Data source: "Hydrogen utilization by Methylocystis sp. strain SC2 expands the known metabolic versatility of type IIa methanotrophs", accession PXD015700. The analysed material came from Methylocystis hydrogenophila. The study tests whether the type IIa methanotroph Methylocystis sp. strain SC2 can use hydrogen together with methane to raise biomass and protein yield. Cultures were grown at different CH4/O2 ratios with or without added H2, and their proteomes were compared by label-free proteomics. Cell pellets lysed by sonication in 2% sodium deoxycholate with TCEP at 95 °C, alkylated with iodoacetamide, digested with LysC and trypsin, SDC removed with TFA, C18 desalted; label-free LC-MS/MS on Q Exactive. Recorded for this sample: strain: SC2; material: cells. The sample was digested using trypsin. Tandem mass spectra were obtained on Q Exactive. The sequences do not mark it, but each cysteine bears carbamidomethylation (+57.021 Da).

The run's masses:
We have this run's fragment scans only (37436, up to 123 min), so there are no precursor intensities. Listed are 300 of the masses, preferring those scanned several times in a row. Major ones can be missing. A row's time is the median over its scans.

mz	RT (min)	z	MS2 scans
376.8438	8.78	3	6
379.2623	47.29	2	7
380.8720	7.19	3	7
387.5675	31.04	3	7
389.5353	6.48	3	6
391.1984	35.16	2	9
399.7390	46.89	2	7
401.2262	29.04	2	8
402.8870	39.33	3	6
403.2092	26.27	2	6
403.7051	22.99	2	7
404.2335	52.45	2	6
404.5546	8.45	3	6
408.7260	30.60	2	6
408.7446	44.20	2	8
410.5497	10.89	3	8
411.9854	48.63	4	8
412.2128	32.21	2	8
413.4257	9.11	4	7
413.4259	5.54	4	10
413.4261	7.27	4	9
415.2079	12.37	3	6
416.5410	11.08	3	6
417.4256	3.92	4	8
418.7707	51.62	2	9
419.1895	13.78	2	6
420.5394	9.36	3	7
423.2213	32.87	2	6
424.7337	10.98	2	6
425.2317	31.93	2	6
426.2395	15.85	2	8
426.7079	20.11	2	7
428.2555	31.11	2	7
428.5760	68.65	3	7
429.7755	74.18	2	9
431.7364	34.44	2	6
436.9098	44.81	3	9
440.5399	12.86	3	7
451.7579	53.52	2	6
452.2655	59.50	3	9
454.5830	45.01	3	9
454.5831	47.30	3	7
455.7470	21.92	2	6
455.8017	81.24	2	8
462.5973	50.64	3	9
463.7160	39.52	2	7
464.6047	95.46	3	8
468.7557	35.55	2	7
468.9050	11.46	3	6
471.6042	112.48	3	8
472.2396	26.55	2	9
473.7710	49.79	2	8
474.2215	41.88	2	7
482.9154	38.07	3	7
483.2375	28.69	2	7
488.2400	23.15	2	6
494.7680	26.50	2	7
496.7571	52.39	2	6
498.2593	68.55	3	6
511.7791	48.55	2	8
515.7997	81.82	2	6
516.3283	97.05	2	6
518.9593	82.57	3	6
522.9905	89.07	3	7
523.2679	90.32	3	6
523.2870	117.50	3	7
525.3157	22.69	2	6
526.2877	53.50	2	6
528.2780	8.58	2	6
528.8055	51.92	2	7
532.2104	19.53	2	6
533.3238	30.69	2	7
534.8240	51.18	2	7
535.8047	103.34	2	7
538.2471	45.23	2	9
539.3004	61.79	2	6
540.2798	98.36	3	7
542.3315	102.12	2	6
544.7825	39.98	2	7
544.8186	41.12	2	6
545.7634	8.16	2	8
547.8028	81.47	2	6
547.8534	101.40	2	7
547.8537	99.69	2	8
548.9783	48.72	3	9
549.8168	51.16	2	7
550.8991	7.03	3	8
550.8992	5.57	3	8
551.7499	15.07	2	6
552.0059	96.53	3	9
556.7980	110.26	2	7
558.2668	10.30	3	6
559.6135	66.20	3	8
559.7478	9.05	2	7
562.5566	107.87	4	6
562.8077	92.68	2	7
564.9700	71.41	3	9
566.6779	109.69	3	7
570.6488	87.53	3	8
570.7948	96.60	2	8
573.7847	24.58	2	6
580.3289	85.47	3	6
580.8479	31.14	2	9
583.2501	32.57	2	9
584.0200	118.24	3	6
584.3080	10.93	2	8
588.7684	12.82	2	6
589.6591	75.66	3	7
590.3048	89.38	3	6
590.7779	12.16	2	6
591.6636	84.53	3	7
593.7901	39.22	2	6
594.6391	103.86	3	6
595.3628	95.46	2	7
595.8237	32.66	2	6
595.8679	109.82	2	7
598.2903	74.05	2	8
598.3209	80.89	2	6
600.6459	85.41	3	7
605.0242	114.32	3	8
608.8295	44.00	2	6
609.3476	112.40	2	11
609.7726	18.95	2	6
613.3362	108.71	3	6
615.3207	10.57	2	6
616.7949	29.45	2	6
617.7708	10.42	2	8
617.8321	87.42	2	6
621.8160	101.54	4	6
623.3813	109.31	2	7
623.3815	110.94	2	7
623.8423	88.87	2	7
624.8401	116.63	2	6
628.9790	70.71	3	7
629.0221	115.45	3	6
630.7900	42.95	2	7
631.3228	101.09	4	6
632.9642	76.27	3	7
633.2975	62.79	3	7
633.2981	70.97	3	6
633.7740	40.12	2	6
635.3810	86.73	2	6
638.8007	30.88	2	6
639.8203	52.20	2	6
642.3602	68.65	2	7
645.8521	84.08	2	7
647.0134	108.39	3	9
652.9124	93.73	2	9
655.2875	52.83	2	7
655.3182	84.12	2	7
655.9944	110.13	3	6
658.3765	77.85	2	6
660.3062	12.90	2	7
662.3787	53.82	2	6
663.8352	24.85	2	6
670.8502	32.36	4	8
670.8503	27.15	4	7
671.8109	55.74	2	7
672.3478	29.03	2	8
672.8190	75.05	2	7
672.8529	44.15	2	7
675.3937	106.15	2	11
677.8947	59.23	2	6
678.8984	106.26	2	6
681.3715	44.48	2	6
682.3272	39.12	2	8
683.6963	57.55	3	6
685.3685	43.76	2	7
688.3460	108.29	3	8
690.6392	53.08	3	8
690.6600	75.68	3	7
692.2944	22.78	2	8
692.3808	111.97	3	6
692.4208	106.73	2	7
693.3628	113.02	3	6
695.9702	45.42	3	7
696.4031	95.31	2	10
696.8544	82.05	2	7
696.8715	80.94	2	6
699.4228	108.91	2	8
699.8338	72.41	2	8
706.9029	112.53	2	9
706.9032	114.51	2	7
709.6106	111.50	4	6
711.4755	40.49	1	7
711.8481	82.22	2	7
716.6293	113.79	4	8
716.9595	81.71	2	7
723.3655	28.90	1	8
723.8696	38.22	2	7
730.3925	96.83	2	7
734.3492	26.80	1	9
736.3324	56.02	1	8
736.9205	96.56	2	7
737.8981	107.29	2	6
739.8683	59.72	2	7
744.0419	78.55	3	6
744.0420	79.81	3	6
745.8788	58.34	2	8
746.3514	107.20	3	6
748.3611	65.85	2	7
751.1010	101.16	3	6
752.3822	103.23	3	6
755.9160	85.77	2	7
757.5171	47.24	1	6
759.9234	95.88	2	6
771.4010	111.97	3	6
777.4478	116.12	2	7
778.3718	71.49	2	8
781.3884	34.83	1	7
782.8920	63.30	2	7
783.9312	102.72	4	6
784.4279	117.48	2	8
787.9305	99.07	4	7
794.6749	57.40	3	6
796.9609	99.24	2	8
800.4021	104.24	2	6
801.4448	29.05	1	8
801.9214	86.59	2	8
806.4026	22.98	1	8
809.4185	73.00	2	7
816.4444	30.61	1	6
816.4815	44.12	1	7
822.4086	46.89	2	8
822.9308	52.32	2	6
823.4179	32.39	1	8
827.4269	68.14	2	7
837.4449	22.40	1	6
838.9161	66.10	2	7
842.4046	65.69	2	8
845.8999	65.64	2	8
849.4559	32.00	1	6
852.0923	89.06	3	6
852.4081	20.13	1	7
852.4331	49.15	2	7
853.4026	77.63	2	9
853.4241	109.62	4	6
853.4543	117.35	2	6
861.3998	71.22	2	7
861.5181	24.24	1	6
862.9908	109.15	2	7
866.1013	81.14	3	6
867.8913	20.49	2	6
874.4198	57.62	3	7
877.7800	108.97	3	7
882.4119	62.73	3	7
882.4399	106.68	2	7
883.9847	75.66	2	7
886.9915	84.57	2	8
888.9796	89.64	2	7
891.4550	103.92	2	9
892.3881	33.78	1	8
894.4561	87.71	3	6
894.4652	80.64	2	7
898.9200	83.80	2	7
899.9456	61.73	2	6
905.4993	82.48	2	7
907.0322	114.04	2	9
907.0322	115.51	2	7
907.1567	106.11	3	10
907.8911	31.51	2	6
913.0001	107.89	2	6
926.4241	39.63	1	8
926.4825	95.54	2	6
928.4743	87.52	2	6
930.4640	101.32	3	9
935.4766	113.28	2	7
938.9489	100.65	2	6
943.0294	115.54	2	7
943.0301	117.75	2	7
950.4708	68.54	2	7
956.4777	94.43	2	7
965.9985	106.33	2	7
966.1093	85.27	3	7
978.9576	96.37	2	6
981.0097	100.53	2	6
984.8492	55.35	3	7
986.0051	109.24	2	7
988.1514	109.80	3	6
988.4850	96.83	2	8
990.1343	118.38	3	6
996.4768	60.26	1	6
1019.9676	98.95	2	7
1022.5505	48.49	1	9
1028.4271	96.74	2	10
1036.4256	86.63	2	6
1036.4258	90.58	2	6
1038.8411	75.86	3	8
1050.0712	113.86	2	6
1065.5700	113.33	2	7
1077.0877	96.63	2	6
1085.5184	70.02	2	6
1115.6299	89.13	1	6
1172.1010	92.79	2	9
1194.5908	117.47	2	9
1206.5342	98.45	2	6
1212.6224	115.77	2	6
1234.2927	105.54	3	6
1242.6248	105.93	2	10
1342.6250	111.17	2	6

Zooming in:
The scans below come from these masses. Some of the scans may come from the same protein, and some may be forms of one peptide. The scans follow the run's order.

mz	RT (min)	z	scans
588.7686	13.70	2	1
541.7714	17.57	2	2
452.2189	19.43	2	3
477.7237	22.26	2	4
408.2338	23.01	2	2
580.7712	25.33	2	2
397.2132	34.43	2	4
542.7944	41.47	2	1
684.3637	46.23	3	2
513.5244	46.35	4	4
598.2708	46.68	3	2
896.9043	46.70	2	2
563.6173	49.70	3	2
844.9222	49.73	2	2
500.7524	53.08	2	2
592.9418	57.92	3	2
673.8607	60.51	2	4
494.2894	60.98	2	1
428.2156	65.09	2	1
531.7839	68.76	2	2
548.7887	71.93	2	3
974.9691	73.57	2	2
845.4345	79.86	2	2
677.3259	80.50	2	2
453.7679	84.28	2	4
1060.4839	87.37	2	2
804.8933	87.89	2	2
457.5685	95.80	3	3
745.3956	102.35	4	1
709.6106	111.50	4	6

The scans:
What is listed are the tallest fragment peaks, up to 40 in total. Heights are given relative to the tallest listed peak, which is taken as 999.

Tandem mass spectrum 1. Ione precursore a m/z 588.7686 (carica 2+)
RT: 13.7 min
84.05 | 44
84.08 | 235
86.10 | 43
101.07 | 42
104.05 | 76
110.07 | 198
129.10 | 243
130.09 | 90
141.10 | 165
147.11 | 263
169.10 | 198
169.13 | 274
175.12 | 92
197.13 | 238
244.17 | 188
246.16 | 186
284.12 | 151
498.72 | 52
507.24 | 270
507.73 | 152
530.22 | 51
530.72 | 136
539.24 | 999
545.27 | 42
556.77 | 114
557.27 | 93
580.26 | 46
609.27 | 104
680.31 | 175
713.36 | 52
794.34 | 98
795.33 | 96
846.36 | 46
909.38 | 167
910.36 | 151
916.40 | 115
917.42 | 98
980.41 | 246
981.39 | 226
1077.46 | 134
Peak labels: 84.05 = E-H2O immonium, 104.05 = M immonium, 141.10 = internal PA-CO, 169.10 = internal PA, 169.13 = a2, 175.12 = y1, 197.13 = b2, 246.16 = y2, 284.12 = internal PAD, 507.24 = y10-CH4SO^2, 530.22 = y10-H2O^2, 530.72 = y10-NH3^2, 539.24 = y10^2, 545.27 = y5-CH4SO, 556.77 = p-CH4SO^2, 609.27 = y5, 680.31 = y6, 794.34 = y7, 909.38 = y8, 980.41 = y9, 1077.46 = y10
Peptide call: VPADNAM[+15.9949]SEAR, probability 0.99

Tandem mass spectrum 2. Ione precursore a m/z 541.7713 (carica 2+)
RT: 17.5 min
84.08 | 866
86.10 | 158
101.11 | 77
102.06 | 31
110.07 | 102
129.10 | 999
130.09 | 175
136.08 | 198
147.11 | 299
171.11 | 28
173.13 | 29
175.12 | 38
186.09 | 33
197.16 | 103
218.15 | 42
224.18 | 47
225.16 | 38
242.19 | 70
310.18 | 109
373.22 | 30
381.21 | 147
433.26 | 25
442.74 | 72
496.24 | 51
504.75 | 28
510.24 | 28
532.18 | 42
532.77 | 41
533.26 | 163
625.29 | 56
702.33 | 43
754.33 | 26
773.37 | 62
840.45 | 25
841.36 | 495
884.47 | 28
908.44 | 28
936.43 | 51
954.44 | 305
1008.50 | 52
Peak labels: 84.08 = K-NH3 immonium, 86.10 = L/I immonium, 101.11 = a1, 102.06 = E immonium, 129.10 = y1-H2O, 130.09 = y1-NH3, 136.08 = Y immonium, 147.11 = y1, 224.18 = b2-H2O, 225.16 = b2-NH3, 242.19 = b2, 310.18 = y2, 381.21 = y3, 496.24 = y4, 532.77 = p-H2O^2, 533.26 = p-NH3^2, 625.29 = y5, 702.33 = b6, 754.33 = y6, 773.37 = b7, 841.36 = y7, 908.44 = a8, 936.43 = b8, 954.44 = y8
Peptide call: KLSEEDAYK, probability 0.99

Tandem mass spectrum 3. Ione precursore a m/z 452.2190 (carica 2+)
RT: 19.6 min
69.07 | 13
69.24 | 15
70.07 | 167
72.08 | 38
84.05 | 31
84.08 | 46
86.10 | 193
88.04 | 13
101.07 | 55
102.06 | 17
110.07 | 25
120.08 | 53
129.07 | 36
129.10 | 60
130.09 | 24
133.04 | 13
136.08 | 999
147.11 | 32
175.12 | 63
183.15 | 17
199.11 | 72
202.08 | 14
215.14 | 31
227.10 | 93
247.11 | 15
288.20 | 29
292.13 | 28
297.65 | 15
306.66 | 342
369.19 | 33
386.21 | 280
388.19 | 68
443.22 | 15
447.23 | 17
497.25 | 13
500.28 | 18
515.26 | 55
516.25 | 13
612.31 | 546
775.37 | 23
Peak labels: 70.07 = P immonium, 84.05 = E-H2O immonium, 101.07 = a2, 102.06 = E immonium, 129.07 = b2, 136.08 = Y immonium, 175.12 = y1, 199.11 = internal PE-CO, 227.10 = internal PE, 292.13 = b3, 297.65 = y5-H2O^2, 306.66 = y5^2, 369.19 = y3-NH3, 386.21 = y3, 388.19 = y6^2, 443.22 = p-H2O^2, 497.25 = y4-H2O, 515.26 = y4, 612.31 = y5, 775.37 = y6
Peptide call: GAYPEPNR, probability 0.99

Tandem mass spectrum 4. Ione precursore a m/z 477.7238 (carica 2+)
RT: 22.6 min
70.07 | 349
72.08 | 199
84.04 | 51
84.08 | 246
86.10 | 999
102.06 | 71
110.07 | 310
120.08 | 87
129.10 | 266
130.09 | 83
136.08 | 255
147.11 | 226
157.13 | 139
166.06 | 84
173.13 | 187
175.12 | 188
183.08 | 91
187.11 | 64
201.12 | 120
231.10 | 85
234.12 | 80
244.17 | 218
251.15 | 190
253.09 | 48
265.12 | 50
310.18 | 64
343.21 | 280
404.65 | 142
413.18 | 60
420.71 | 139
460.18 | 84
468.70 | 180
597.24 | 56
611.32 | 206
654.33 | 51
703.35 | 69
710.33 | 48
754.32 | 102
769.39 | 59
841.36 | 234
Compared with scan 2, the neutral mass is about 128.10 Da lighter. Shared peaks include scan 2's y1, y2, y6 and y7.
Peak labels: 84.04 = E-H2O immonium, 84.08 = K-NH3 immonium, 86.10 = L/I immonium, 102.06 = E immonium, 129.10 = y1-H2O, 130.09 = y1-NH3, 136.08 = Y immonium, 147.11 = y1, 173.13 = a2, 201.12 = b2, 310.18 = y2, 754.32 = y6, 841.36 = y7
Peptide call: LSEEDAYK, probability 0.95

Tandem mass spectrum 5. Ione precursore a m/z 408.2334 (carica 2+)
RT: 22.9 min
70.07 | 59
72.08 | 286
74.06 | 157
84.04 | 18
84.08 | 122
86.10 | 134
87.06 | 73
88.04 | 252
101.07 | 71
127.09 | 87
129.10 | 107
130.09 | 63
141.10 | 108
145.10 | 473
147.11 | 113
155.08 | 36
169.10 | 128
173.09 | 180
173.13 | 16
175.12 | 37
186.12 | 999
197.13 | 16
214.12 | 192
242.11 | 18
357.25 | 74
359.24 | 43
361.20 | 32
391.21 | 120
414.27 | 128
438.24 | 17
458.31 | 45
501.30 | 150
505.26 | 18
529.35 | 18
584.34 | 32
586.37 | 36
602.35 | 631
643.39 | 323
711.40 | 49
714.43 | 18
Peak labels: 70.07 = P immonium, 72.08 = V immonium, 74.06 = T immonium, 84.08 = K-NH3 immonium, 86.10 = L/I immonium, 87.06 = a1, 127.09 = internal GP-CO, 129.10 = y1-H2O, 130.09 = y1-NH3, 147.11 = y1, 155.08 = internal GP, 186.12 = a2, 214.12 = b2, 242.11 = internal SGP, 357.25 = y3, 414.27 = y4, 501.30 = y5, 584.34 = y6-H2O, 602.35 = y6
Peptide call: NVTSGPLK, probability 0.99

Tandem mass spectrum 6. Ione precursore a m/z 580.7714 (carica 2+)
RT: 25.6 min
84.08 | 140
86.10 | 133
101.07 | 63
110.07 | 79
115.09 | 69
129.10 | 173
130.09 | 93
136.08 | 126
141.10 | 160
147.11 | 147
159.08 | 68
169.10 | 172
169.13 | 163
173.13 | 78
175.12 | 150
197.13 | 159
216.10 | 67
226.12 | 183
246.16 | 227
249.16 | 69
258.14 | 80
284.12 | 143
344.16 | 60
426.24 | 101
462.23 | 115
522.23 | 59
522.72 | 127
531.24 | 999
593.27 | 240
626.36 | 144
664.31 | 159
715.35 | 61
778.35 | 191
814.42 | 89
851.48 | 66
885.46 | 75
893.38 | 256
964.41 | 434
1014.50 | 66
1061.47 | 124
Against scan 1, the neutral mass is about 15.99 Da lighter. Shared peaks include scan 1's b2, y1 and y2. Shifted by that mass: scan 1's y5 to 593.27, y6 to 664.31, y7 to 778.35, y8 to 893.38, y9 to 964.41.
Peak labels: 141.10 = internal PA-CO, 169.10 = internal PA, 169.13 = a2, 175.12 = y1, 197.13 = b2, 246.16 = y2, 284.12 = internal PAD, 462.23 = y4, 522.23 = y10-H2O^2, 522.72 = y10-NH3^2, 531.24 = y10^2, 593.27 = y5, 664.31 = y6, 778.35 = y7, 893.38 = y8, 964.41 = y9, 1061.47 = y10
Peptide call: VPADNAMSEAR, probability 0.99

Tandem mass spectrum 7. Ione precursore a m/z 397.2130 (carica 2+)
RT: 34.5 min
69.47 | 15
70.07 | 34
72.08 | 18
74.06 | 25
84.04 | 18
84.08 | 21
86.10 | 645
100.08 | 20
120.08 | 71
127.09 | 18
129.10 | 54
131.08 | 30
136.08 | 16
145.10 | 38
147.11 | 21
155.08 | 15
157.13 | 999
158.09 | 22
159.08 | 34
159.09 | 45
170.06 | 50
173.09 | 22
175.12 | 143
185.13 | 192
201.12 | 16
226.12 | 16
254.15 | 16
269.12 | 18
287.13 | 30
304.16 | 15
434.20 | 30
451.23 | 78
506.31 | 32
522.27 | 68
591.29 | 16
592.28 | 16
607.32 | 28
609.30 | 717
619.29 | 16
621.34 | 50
Peak labels: 84.04 = E-H2O immonium, 86.10 = L/I immonium, 120.08 = F immonium, 131.08 = internal SA-CO, 157.13 = a2, 158.09 = y1-NH3, 159.08 = internal SA, 175.12 = y1, 185.13 = b2, 201.12 = internal IS, 254.15 = b3-H2O, 287.13 = y2-NH3, 304.16 = y2, 434.20 = y3-NH3, 451.23 = y3, 522.27 = y4, 591.29 = y5-H2O, 592.28 = y5-NH3, 609.30 = y5
Peptide call: AISAFER, probability 0.98

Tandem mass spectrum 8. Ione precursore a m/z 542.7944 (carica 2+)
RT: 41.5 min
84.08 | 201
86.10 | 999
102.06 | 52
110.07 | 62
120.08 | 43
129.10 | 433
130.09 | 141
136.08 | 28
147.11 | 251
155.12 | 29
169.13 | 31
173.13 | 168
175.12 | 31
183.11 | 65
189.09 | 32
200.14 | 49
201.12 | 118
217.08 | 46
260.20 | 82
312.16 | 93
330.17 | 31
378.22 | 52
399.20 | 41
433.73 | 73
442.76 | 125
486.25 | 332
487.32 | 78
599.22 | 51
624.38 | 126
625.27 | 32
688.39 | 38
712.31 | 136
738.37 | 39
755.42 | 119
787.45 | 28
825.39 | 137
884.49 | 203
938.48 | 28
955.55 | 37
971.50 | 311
Peak labels: 84.08 = K-NH3 immonium, 86.10 = L/I immonium, 102.06 = E immonium, 110.07 = H immonium, 129.10 = y1-H2O, 130.09 = y1-NH3, 147.11 = y1, 173.13 = a2, 183.11 = b2-H2O, 189.09 = internal SE-CO, 201.12 = b2, 217.08 = internal SE, 260.20 = y2, 312.16 = b3-H2O, 330.17 = b3, 378.22 = y6^2, 433.73 = y7-H2O^2, 486.25 = y8^2, 487.32 = y4, 624.38 = y5, 712.31 = b6, 755.42 = y6, 825.39 = b7, 938.48 = b8, 971.50 = y8
Peptide call: ISEMHNLLK, probability 0.99

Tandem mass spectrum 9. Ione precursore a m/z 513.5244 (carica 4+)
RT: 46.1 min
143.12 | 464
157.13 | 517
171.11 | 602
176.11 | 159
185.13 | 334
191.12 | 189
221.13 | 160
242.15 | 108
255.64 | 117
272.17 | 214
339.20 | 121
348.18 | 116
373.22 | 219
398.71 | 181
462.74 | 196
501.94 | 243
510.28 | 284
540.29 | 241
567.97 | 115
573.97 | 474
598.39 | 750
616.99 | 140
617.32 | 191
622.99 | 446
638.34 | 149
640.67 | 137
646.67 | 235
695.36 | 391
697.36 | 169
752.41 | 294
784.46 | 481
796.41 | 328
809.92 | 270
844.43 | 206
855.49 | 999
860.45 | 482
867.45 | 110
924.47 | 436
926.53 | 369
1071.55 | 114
Peak labels: 143.12 = internal VA-CO, 157.13 = a2, 171.11 = internal VA, 185.13 = b2, 255.64 = y4^2, 272.17 = y2, 348.18 = y6^2, 373.22 = y3, 398.71 = y7^2, 462.74 = y9^2, 501.94 = y15^3, 510.28 = y4, 540.29 = y16^3, 573.97 = y17^3, 622.99 = y18^3, 638.34 = y5, 646.67 = y19^3, 695.36 = y6, 752.41 = y15^2, 796.41 = y7, 809.92 = y16^2, 860.45 = y17^2, 867.45 = y8, 924.47 = y9
Peptide call: LAFTDGRPVAVGATGQHTPR, probability 0.99

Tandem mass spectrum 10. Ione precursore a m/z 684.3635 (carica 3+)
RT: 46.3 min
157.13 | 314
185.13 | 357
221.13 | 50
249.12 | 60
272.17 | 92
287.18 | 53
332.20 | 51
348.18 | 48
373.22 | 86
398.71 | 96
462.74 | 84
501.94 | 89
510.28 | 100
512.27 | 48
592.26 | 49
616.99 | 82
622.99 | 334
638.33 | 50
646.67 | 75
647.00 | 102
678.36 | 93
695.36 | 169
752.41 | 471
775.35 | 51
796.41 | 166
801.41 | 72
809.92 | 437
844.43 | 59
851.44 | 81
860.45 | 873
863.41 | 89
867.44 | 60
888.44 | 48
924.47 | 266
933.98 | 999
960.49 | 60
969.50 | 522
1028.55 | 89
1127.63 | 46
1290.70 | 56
Same neutral mass as scan 9, in a different charge state and at about the same time. The peaks in common include that scan's y8, y9, y9^2, y15^2, y16^2, y17^2, y18^3 and y19^3.
Peak labels: 157.13 = a2, 185.13 = b2, 221.13 = internal FT-CO, 249.12 = internal FT, 272.17 = y2, 332.20 = b3, 348.18 = y6^2, 373.22 = y3, 398.71 = y7^2, 462.74 = y9^2, 510.28 = y4, 512.27 = y10^2, 622.99 = y18^3, 638.33 = y5, 646.67 = y19^3, 647.00 = y19^3 isotope, 678.36 = p-H2O^3, 695.36 = y6, 752.41 = y15^2, 796.41 = y7, 801.41 = y16-NH3^2, 809.92 = y16^2, 851.44 = y17-H2O^2, 860.45 = y17^2, 867.44 = y8, 924.47 = y9, 933.98 = y18^2, 960.49 = y19-H2O^2, 969.50 = y19^2, 1028.55 = b10, 1127.63 = b11, 1290.70 = y13
Peptide call: LAFTDGRPVAVGATGQHTPR, probability 0.99

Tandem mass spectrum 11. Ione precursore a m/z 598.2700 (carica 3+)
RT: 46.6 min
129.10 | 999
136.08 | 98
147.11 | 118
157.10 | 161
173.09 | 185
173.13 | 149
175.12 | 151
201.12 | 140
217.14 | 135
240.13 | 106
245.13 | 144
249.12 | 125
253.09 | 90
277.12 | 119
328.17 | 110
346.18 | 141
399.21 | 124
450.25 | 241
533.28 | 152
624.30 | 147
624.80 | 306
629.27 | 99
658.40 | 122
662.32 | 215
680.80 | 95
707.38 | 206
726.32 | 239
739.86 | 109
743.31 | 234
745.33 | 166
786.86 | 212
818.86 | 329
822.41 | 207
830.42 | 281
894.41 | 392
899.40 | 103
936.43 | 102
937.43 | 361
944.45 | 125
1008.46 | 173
Peak labels: 129.10 = a2, 157.10 = b2, 175.12 = y1, 450.25 = y4, 533.28 = y5-CH4SO, 662.32 = y6-CH4SO, 680.80 = y12^2, 726.32 = y6, 745.33 = y13^2, 786.86 = y14-CH4SO^2, 818.86 = y14^2, 830.42 = y8-CH4SO, 894.41 = y8, 899.40 = b8, 944.45 = y9-CH4SO, 1008.46 = y9
Peptide call: GVFENTHNPAEM[+15.9949]GAFR, probability 0.90

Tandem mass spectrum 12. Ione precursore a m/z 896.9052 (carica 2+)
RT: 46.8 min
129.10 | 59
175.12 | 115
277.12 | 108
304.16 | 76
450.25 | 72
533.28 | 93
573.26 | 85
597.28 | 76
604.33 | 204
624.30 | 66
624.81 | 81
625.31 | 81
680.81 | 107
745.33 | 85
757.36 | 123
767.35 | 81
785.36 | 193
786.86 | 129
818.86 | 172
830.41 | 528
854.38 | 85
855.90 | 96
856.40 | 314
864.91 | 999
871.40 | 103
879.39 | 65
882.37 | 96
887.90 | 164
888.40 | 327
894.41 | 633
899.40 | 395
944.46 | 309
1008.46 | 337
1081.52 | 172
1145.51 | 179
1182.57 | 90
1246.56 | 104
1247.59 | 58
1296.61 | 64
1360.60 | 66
The same neutral mass as scan 11, at another charge and at about the same time. Recurring here: scan 11's b8, y1, y4, y8, y9, y12^2, y13^2 and y14^2.
Peak labels: 129.10 = a2, 175.12 = y1, 277.12 = internal FE, 304.16 = b3, 450.25 = y4, 533.28 = y5-CH4SO, 573.26 = y10^2, 597.28 = y5, 680.81 = y12^2, 745.33 = y13^2, 757.36 = a7, 767.35 = b7-H2O, 785.36 = b7, 786.86 = y14-CH4SO^2, 818.86 = y14^2, 830.41 = y8-CH4SO, 864.91 = p-CH4SO^2, 871.40 = a8, 882.37 = b8-NH3, 887.90 = p-H2O^2, 888.40 = p-NH3^2, 894.41 = y8, 899.40 = b8, 944.46 = y9-CH4SO, 1008.46 = y9, 1081.52 = y10-CH4SO, 1145.51 = y10, 1182.57 = y11-CH4SO, 1246.56 = y11, 1296.61 = y12-CH4SO, 1360.60 = y12
Peptide call: GVFENTHNPAEM[+15.9949]GAFR, probability 0.99

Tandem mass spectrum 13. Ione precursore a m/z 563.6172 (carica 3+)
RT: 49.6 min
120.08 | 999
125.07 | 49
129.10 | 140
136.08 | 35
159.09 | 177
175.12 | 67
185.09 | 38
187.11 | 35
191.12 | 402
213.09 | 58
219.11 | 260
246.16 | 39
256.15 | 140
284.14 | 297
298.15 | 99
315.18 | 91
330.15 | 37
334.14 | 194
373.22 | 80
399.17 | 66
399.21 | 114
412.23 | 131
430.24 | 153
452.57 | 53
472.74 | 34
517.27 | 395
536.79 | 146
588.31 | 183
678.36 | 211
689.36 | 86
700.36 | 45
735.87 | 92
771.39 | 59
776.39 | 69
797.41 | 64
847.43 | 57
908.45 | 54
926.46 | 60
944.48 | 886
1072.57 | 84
Peak labels: 120.08 = F immonium, 159.09 = W immonium, 185.09 = internal PS, 187.11 = y3^2, 191.12 = a2, 213.09 = internal DP, 219.11 = b2, 256.15 = internal PW-CO, 284.14 = internal PW, 315.18 = internal WK, 334.14 = b3, 373.22 = y3, 399.17 = internal DPW, 412.23 = y4-H2O, 430.24 = y4, 452.57 = y13^3, 472.74 = y10^2, 517.27 = y5, 536.79 = y11^2, 588.31 = y6, 678.36 = y13^2, 689.36 = y7, 735.87 = y14^2, 771.39 = y15^2, 776.39 = y8, 847.43 = y9, 926.46 = y10-H2O, 944.48 = y10, 1072.57 = y11
Peptide call: FADPWKPASTASGPSR[+14.0157], probability 0.55

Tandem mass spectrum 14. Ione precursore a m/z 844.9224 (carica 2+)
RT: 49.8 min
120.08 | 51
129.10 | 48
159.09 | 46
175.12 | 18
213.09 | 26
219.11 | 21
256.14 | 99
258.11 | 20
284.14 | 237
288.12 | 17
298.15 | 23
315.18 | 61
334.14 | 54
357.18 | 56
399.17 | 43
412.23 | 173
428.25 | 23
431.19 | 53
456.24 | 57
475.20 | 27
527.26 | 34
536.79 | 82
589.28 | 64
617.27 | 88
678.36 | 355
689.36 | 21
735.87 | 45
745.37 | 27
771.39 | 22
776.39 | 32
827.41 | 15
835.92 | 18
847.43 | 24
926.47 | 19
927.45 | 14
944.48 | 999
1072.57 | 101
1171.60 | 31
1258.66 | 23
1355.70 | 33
Peak labels: 120.08 = F immonium, 159.09 = W immonium, 213.09 = internal DP, 219.11 = b2, 256.14 = internal PW-CO, 284.14 = internal PW, 315.18 = internal WK, 334.14 = b3, 357.18 = internal PAST, 399.17 = internal DPW, 412.23 = y4-H2O, 431.19 = b4, 527.26 = internal DPWK, 536.79 = y11^2, 589.28 = a5, 617.27 = b5, 678.36 = y13^2, 689.36 = y7, 735.87 = y14^2, 745.37 = b6, 771.39 = y15^2, 776.39 = y8, 835.92 = p-H2O^2, 847.43 = y9, 926.47 = y10-H2O, 927.45 = y10-NH3, 944.48 = y10, 1072.57 = y11, 1258.66 = y12, 1355.70 = y13
Peptide call: FADPWKPASTASGPSR[+14.0157], probability 0.25

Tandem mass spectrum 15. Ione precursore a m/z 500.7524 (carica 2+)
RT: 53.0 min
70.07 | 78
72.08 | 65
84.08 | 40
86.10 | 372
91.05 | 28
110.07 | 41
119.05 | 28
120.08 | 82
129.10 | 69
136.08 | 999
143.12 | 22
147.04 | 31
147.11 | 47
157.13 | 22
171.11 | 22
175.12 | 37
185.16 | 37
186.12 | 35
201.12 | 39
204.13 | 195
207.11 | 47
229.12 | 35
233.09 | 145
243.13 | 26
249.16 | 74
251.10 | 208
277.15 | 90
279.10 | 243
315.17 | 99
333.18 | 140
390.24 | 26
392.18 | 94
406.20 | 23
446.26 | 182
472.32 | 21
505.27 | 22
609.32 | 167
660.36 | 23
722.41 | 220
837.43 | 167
Peak labels: 84.08 = K-NH3 immonium, 86.10 = L/I immonium, 129.10 = y1-H2O, 136.08 = Y immonium, 147.11 = y1, 186.12 = y2-H2O, 201.12 = internal DL-CO, 204.13 = y2, 229.12 = internal DL, 243.13 = internal LE, 249.16 = internal LY-CO, 251.10 = a2, 277.15 = internal LY, 279.10 = b2, 315.17 = y3-H2O, 333.18 = y3, 390.24 = internal LYL, 392.18 = b3, 406.20 = internal YLE, 446.26 = y4, 505.27 = internal DLYL, 609.32 = y5, 722.41 = y6, 837.43 = y7
Peptide call: YDLYLEGK, probability 0.99

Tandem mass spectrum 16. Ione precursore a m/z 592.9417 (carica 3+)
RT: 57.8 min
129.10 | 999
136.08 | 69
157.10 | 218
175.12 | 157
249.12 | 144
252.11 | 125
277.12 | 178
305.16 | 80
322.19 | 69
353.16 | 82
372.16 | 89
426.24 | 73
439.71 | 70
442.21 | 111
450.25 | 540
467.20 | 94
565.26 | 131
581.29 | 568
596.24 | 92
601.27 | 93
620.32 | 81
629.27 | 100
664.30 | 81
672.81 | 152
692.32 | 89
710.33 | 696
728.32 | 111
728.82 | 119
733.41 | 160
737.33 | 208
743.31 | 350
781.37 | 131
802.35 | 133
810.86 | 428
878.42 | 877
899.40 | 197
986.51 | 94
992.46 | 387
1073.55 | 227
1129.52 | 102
Relative to scan 11, the neutral mass is about 15.98 Da lighter. Shared peaks include scan 11's b2, b8, y1 and y4. Moved by the same mass, divided by the ion's charge: that scan's y6 to 710.33, y8 to 878.42, y9 to 992.46, y12^2 to 672.81, y13^2 to 737.33.
Peak labels: 129.10 = a2, 157.10 = b2, 175.12 = y1, 249.12 = internal FE-CO, 252.11 = internal HN, 277.12 = internal FE, 305.16 = y2-NH3, 322.19 = y2, 353.16 = internal NTH, 439.71 = y8^2, 450.25 = y4, 467.20 = internal NTHN, 565.26 = y10^2, 581.29 = y5, 672.81 = y12^2, 692.32 = y6-H2O, 710.33 = y6, 728.32 = b14^2, 728.82 = y13-NH3^2, 737.33 = y13^2, 781.37 = y7, 802.35 = y14-NH3^2, 810.86 = y14^2, 878.42 = y8, 899.40 = b8, 992.46 = y9, 1129.52 = y10
Peptide call: GVFENTHNPAEMGAFR, probability 0.99

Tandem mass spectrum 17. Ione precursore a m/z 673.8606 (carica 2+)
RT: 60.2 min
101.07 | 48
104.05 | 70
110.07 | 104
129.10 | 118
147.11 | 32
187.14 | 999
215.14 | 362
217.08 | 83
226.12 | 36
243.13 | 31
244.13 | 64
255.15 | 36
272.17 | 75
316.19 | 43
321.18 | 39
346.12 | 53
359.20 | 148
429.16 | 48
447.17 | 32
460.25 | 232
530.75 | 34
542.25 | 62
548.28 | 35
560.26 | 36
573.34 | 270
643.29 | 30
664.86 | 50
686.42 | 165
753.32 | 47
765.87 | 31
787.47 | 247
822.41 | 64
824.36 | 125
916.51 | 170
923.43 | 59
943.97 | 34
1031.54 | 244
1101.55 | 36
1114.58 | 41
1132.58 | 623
Peak labels: none made
Peptide call: unassigned

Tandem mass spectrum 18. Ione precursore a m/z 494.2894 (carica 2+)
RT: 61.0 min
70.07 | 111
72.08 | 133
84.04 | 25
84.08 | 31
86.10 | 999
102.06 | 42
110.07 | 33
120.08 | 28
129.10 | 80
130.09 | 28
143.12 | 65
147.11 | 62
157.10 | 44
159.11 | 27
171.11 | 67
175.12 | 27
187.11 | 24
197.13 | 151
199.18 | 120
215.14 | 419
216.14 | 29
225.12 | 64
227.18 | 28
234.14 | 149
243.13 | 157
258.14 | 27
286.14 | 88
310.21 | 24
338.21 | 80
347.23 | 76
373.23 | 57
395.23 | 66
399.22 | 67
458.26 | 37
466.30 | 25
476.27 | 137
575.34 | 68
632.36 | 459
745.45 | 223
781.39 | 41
Peak labels: 72.08 = V immonium, 84.04 = E-H2O immonium, 84.08 = K-NH3 immonium, 86.10 = L/I immonium, 102.06 = a1, 129.10 = y1-H2O, 130.09 = y1-NH3, 143.12 = internal LG-CO, 147.11 = y1, 157.10 = internal GV, 171.11 = internal LG, 199.18 = internal LL-CO, 215.14 = a2, 225.12 = b2-H2O, 227.18 = internal LL, 234.14 = y2, 243.13 = b2, 286.14 = internal GVE, 338.21 = b3-H2O, 347.23 = y3, 373.23 = y7^2, 395.23 = b4-H2O, 399.22 = internal LGVE, 458.26 = y4-H2O, 476.27 = y4, 575.34 = y5, 632.36 = y6, 745.45 = y7
Peptide call: ELLGVEISK, probability 0.99

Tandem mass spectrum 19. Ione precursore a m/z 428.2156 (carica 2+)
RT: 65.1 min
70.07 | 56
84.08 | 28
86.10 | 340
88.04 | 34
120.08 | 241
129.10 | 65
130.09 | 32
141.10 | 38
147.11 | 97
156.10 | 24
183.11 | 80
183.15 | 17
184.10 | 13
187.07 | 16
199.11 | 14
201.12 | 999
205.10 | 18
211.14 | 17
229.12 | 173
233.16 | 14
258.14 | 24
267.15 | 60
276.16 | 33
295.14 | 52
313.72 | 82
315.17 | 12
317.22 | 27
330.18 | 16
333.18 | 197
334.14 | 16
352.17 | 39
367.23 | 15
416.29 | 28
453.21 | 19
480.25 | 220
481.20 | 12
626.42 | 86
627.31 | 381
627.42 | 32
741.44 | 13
Peak labels: 84.08 = K-NH3 immonium, 86.10 = L/I immonium, 88.04 = a1, 120.08 = F immonium, 129.10 = y1-H2O, 130.09 = y1-NH3, 147.11 = y1, 187.07 = internal GE, 201.12 = a2, 205.10 = internal FG, 229.12 = b2, 258.14 = y2-H2O, 267.15 = internal FF-CO, 276.16 = y2, 295.14 = internal FF, 315.17 = y3-H2O, 333.18 = y3, 334.14 = internal FGE, 352.17 = internal FFG, 480.25 = y4, 627.31 = y5
Peptide call: DLFFGEK, probability 0.99

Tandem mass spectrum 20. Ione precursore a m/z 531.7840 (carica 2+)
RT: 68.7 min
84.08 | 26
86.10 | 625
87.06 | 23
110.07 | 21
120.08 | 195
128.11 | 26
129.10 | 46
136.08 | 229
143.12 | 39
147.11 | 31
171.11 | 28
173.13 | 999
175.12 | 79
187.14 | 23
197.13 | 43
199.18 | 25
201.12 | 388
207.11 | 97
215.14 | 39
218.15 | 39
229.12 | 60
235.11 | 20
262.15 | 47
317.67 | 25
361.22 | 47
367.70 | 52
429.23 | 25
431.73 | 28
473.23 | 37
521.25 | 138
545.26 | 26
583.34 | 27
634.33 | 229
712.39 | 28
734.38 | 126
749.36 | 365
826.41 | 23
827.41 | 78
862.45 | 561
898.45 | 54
Peak labels: 86.10 = L/I immonium, 173.13 = a2, 175.12 = y1, 201.12 = b2, 229.12 = internal LD, 262.15 = y2, 317.67 = y5^2, 361.22 = y3, 429.23 = b4, 431.73 = y7^2, 521.25 = y4, 634.33 = y5, 749.36 = y6, 862.45 = y7
Peptide call: SILDLCVSR, probability 0.99

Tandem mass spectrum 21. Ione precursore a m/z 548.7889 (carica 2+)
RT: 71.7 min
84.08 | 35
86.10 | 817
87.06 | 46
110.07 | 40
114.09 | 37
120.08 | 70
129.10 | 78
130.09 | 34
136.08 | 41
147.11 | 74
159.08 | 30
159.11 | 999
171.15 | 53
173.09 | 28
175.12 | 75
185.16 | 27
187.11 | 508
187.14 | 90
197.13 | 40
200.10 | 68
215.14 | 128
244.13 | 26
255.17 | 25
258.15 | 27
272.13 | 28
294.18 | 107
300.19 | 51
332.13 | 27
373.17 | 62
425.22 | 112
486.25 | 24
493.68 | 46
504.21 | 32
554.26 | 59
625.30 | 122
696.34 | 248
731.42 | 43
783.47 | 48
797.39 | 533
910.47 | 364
Peak labels: 84.08 = K-NH3 immonium, 86.10 = L/I immonium, 120.08 = F immonium, 129.10 = y1-H2O, 130.09 = y1-NH3, 147.11 = y1, 159.11 = a2, 173.09 = internal TA, 187.11 = b2, 187.14 = internal IT-CO, 197.13 = internal IT-H2O, 215.14 = internal IT, 244.13 = internal TAA, 272.13 = internal AAE, 294.18 = y2, 300.19 = b3, 332.13 = internal AEM, 373.17 = internal TAAE, 425.22 = y3, 554.26 = y4, 625.30 = y5, 696.34 = y6, 797.39 = y7, 910.47 = y8
Peptide call: SVITAAEMFK, probability 0.99

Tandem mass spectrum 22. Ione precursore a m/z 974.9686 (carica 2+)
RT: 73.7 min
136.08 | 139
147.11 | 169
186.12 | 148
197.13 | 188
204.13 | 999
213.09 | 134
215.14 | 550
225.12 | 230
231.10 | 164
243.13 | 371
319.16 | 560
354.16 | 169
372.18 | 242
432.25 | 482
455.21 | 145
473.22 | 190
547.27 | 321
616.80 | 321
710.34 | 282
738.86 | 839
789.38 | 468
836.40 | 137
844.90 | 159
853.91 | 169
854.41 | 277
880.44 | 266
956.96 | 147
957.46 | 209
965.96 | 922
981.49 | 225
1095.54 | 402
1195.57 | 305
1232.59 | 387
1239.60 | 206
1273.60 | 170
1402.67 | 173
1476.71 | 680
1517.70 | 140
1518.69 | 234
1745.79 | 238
Peak labels: 136.08 = Y immonium, 147.11 = y1, 186.12 = y2-H2O, 204.13 = y2, 213.09 = internal ET-H2O, 215.14 = a2, 225.12 = b2-H2O, 231.10 = internal ET, 243.13 = b2, 319.16 = y3, 354.16 = b3-H2O, 372.18 = b3, 432.25 = y4, 455.21 = b4-H2O, 473.22 = b4, 547.27 = y5, 616.80 = y11^2, 710.34 = y6, 738.86 = y13^2, 789.38 = y14^2, 836.40 = b7-H2O, 844.90 = y15-H2O^2, 853.91 = y15^2, 854.41 = b7, 880.44 = y8, 965.96 = p-H2O^2, 981.49 = y9, 1095.54 = y10, 1232.59 = y11, 1239.60 = b11, 1402.67 = b12, 1476.71 = y13, 1517.70 = b13, 1518.69 = b13 isotope, 1745.79 = b15
Peptide call: EIETPFHNTGLYDLDGK, probability 0.99

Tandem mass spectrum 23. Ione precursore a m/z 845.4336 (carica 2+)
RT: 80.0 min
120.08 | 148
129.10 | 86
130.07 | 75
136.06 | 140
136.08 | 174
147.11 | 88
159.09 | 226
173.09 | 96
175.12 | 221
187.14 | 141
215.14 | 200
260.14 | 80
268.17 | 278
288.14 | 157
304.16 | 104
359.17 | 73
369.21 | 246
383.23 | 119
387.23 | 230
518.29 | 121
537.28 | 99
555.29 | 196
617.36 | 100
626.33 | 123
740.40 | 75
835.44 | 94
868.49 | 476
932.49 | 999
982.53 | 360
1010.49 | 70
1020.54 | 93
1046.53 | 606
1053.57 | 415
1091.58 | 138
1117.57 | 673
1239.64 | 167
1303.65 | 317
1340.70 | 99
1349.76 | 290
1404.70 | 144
Peak labels: 159.09 = W immonium, 173.09 = b2, 175.12 = y1, 187.14 = internal TL-CO, 215.14 = internal TL, 260.14 = internal TW-CO, 268.17 = b3-H2O, 288.14 = internal TW, 304.16 = y2, 359.17 = internal TWA, 369.21 = b4-H2O, 387.23 = b4, 518.29 = y4, 555.29 = b5-H2O, 617.36 = y5, 626.33 = b6-H2O, 835.44 = y7, 868.49 = y8-CH4SO, 932.49 = y8, 982.53 = y9-CH4SO, 1046.53 = y9, 1053.57 = y10-CH4SO, 1117.57 = y10, 1239.64 = y11-CH4SO, 1303.65 = y11, 1340.70 = y12-CH4SO, 1404.70 = y12
Peptide call: ATLTWANPAM[+15.9949]VTLER, probability 0.99

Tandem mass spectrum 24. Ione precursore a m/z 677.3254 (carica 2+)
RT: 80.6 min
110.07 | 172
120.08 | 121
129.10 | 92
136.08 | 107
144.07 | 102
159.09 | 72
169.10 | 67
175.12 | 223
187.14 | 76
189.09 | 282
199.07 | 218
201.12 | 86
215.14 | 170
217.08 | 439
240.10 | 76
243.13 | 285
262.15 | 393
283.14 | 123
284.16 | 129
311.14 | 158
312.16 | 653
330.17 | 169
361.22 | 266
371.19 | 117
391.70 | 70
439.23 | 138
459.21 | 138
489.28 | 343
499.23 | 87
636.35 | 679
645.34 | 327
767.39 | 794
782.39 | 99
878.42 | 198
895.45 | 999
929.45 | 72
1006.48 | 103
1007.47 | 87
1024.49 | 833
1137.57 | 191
Peak labels: 120.08 = F immonium, 175.12 = y1, 187.14 = internal TL-CO, 189.09 = a2, 199.07 = b2-H2O, 215.14 = internal TL, 217.08 = b2, 243.13 = internal LE, 262.15 = y2, 312.16 = b3-H2O, 330.17 = b3, 361.22 = y3, 371.19 = internal LEQ, 439.23 = y7-H2O^2, 459.21 = b4, 489.28 = y4, 636.35 = y5, 767.39 = y6, 878.42 = y7-NH3, 895.45 = y7, 1006.48 = y8-H2O, 1007.47 = y8-NH3, 1024.49 = y8, 1137.57 = y9
Peptide call: DTLEQMFQVSR, probability 0.99

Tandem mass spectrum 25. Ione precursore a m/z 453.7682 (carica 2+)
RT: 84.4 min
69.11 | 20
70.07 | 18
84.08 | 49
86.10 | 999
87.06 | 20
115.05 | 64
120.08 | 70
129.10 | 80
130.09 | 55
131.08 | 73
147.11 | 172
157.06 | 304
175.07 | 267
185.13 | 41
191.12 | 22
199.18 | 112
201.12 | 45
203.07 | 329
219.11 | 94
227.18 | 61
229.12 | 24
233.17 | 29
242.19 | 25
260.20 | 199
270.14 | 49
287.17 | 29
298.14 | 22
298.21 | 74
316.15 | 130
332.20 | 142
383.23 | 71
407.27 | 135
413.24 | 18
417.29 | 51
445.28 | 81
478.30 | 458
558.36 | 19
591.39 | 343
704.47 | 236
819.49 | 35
Peak labels: 84.08 = K-NH3 immonium, 86.10 = L/I immonium, 120.08 = F immonium, 129.10 = y1-H2O, 130.09 = y1-NH3, 147.11 = y1, 175.07 = a2, 185.13 = internal IA, 191.12 = internal AF-CO, 199.18 = internal LI-CO, 201.12 = internal DL-CO, 203.07 = b2, 219.11 = internal AF, 227.18 = internal LI, 229.12 = internal DL, 242.19 = y2-H2O, 260.20 = y2, 298.14 = b3-H2O, 298.21 = internal LIA, 316.15 = b3, 332.20 = internal IAF, 407.27 = y3, 413.24 = internal DLIA, 445.28 = internal LIAF, 478.30 = y4, 591.39 = y5, 704.47 = y6, 819.49 = y7
Peptide call: SDLIAFLK, probability 0.99

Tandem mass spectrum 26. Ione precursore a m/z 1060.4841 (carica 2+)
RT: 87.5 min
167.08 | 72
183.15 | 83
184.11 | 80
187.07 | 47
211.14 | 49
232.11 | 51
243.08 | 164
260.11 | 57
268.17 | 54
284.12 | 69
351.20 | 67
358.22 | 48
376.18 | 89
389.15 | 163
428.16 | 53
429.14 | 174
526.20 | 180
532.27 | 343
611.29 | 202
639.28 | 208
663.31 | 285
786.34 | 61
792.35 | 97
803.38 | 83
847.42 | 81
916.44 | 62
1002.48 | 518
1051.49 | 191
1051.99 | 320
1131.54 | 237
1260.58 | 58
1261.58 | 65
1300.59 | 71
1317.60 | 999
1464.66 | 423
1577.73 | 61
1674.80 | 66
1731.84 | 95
Peak labels: 183.15 = internal PL-CO, 187.07 = internal EG, 211.14 = internal PL, 232.11 = a2, 243.08 = b2-NH3, 260.11 = b2, 268.17 = internal GPL, 284.12 = internal EGP, 376.18 = y3, 389.15 = b3, 428.16 = b4-H2O, 429.14 = b4-NH3, 526.20 = b5-NH3, 532.27 = y5, 639.28 = b6-NH3, 663.31 = y6, 786.34 = b7-NH3, 792.35 = y7, 803.38 = b7, 1002.48 = y9, 1051.49 = p-H2O^2, 1051.99 = p-H2O^2 isotope, 1131.54 = y10, 1260.58 = y11, 1261.58 = y11 isotope, 1317.60 = y12, 1464.66 = y13, 1577.73 = y14, 1674.80 = y15, 1731.84 = y16
Peptide call: QMEGPLFGEEPIEMGVNDK, probability 0.99

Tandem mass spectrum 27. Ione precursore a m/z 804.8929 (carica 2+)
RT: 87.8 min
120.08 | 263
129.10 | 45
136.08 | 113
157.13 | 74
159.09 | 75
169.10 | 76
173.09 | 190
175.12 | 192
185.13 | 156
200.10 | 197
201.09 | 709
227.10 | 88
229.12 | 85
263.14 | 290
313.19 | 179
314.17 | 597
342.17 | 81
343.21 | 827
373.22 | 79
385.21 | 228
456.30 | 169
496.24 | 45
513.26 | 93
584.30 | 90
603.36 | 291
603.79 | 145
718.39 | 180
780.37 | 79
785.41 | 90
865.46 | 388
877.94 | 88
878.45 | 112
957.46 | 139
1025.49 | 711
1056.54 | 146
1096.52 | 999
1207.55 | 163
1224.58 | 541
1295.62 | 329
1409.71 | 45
Peak labels: 120.08 = F immonium, 157.13 = internal LA-CO, 169.10 = internal PA, 173.09 = a2, 175.12 = y1, 185.13 = internal LA, 200.10 = internal AQ, 201.09 = b2, 313.19 = internal LAQ, 314.17 = b3, 343.21 = y3, 385.21 = b4, 456.30 = y4, 496.24 = b5-NH3, 513.26 = b5, 584.30 = b6, 603.36 = y5, 603.79 = y10-H2O^2, 718.39 = y6, 865.46 = y7, 1025.49 = y8, 1096.52 = y9, 1207.55 = y10-NH3, 1224.58 = y10, 1295.62 = y11
Peptide call: AELAQACFDFLPAR, probability 0.99

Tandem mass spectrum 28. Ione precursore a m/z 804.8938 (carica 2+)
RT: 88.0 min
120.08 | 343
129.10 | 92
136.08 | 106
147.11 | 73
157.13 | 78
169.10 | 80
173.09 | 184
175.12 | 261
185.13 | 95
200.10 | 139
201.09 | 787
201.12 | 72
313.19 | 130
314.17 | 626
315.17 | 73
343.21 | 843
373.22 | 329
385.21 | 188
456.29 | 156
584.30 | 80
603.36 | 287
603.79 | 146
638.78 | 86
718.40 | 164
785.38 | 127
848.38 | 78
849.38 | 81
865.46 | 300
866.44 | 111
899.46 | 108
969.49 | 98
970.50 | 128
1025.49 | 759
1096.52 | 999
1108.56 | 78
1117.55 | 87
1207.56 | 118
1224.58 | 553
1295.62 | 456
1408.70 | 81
The same precursor as scan 27 and at about the same time. Recurring here: scan 27's y4, y5, y6, y7, y8, y9, y10 and y11.
Peak labels: 120.08 = F immonium, 157.13 = internal LA-CO, 169.10 = internal PA, 173.09 = a2, 175.12 = y1, 185.13 = internal LA, 200.10 = internal AQ, 201.09 = b2, 313.19 = internal LAQ, 314.17 = b3, 343.21 = y3, 385.21 = b4, 456.29 = y4, 584.30 = b6, 603.36 = y5, 603.79 = y10-H2O^2, 718.40 = y6, 865.46 = y7, 1025.49 = y8, 1096.52 = y9, 1207.56 = y10-NH3, 1224.58 = y10, 1295.62 = y11, 1408.70 = y12
Peptide call: AELAQACFDFLPAR, probability 0.99

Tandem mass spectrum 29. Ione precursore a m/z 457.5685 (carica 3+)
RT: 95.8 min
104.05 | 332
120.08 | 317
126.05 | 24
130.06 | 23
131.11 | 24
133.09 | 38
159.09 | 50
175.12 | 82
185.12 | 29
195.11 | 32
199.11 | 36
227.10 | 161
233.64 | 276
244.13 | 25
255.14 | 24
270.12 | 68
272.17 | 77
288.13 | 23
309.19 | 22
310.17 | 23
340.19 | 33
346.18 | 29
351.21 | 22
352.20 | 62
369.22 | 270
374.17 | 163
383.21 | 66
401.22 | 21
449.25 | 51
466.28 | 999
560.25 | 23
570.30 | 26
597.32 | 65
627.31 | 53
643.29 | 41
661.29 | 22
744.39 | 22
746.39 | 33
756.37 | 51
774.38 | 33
Peak labels: 104.05 = M immonium, 120.08 = F immonium, 159.09 = W immonium, 175.12 = y1, 185.12 = y3^2, 195.11 = internal PP, 199.11 = internal PE-CO, 227.10 = internal PE, 233.64 = y4^2, 255.14 = y2-NH3, 270.12 = b2-H2O, 272.17 = y2, 288.13 = b2, 340.19 = internal LPE, 351.21 = y3-H2O, 352.20 = y3-NH3, 369.22 = y3, 374.17 = internal PEF, 383.21 = b3-H2O, 401.22 = b3, 449.25 = y4-NH3, 466.28 = y4, 597.32 = y5, 627.31 = b5, 744.39 = y6, 746.39 = a6, 756.37 = b6-H2O, 774.38 = b6
Peptide call: WTLPEFMPPPR, probability 0.99

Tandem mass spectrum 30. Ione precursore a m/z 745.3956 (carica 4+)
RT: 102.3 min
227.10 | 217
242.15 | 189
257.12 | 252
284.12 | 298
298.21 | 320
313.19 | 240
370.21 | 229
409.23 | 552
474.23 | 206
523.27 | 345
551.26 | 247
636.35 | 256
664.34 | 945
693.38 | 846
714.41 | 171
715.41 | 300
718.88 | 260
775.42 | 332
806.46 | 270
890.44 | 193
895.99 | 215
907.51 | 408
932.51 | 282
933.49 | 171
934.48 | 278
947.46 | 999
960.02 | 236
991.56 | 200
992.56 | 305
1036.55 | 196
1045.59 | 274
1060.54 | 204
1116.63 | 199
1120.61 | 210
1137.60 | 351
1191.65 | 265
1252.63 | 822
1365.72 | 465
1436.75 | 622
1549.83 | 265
Peak labels: none made
Peptide call: unknown

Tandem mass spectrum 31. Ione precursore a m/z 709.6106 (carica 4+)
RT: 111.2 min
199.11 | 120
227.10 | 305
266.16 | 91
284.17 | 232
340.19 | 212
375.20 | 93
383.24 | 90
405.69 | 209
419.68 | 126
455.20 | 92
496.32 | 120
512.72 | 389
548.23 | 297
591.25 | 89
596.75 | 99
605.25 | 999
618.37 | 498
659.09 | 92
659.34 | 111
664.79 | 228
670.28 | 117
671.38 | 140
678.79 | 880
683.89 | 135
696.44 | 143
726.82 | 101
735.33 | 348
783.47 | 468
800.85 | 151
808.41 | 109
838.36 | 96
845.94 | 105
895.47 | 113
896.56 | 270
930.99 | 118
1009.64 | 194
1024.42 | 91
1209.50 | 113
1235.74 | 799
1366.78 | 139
Peak labels: none made
Peptide call: unassigned

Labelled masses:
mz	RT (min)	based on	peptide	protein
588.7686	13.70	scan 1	VPADNAM[+15.9949]SEAR	Di-heme enzyme (A0ABX6EK03)
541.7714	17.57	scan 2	KLSEEDAYK	ANTAR domain-containing protein (A0ABX6EMT3)
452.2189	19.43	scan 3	GAYPEPNR	Di-heme enzyme (A0ABX6EK03)
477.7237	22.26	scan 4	LSEEDAYK	ANTAR domain-containing protein (A0ABX6EMT3)
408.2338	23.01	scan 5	NVTSGPLK	Di-heme enzyme (A0ABX6EK03)
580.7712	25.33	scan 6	VPADNAMSEAR	Di-heme enzyme (A0ABX6EK03)
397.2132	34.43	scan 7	AISAFER	Di-heme enzyme (A0ABX6EK03)
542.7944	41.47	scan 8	ISEMHNLLK	ANTAR domain-containing protein (A0ABX6EMT3)
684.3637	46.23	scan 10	LAFTDGRPVAVGATGQHTPR	Di-heme enzyme (A0ABX6EK03)
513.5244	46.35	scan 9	LAFTDGRPVAVGATGQHTPR	Di-heme enzyme (A0ABX6EK03)
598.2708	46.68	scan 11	GVFENTHNPAEM[+15.9949]GAFR	Di-heme enzyme (A0ABX6EK03)
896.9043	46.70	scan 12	GVFENTHNPAEM[+15.9949]GAFR	Di-heme enzyme (A0ABX6EK03)
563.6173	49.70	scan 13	FADPWKPASTASGPSR[+14.0157] (uncertain)	Di-heme enzyme (A0ABX6EK03), if the peptide is right
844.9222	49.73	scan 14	FADPWKPASTASGPSR[+14.0157] (only a guess)	Di-heme enzyme (A0ABX6EK03), if the peptide is right
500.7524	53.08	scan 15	YDLYLEGK	Di-heme enzyme (A0ABX6EK03)
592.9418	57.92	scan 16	GVFENTHNPAEMGAFR	Di-heme enzyme (A0ABX6EK03)
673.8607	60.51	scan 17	unknown	-
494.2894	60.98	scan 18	ELLGVEISK	Ribonuclease D (A0A3G8M5L7)
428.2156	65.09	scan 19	DLFFGEK	Di-heme enzyme (A0ABX6EK03)
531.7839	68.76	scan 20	SILDLCVSR	ANTAR domain-containing protein (A0ABX6EMT3)
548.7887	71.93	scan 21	SVITAAEMFK	ANTAR domain-containing protein (A0ABX6EMT3)
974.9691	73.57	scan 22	EIETPFHNTGLYDLDGK	Di-heme enzyme (A0ABX6EK03)
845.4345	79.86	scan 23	ATLTWANPAM[+15.9949]VTLER	Di-heme enzyme (A0ABX6EK03)
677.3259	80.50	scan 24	DTLEQMFQVSR	ANTAR domain-containing protein (A0ABX6EMT3)
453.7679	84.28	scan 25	SDLIAFLK	Di-heme enzyme (A0ABX6EK03)
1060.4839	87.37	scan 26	QMEGPLFGEEPIEMGVNDK	Di-heme enzyme (A0ABX6EK03)
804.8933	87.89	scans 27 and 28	AELAQACFDFLPAR	Ribonuclease D (A0A3G8M5L7)
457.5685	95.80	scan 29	WTLPEFMPPPR	Di-heme enzyme (A0ABX6EK03)
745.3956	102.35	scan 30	unknown	-
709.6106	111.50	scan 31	unknown	-

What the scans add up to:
- Scans 1, 3, 5, 6, 7, 9, 10, 11, 12, 15, 16, 19, 22, 23, 25, 26 and 29: 13 peptides of Di-heme enzyme (F7D13_10785, A0ABX6EK03, Methylocystis rosea). These scans cover residues 32-53, 82-101, 113-146, 184-190, 199-206, 218-224, 247-287, 322-329 and 353-360 of its 392 residues. Scans 13 and 14 may belong here too.
- Scans 2, 4, 8, 20, 21 and 24: 6 peptides of ANTAR domain-containing protein (F7D13_10480, A0ABX6EMT3, Methylocystis rosea). These scans cover residues 44-52, 72-82, 123-131, 167-175 and 194-203 of its 203 residues.
- Scans 18, 27 and 28: 2 peptides of Ribonuclease D (EHO51_10590, A0A3G8M5L7, Methylocystis rosea). These scans cover residues 122-130 and 174-187 of its 204 residues.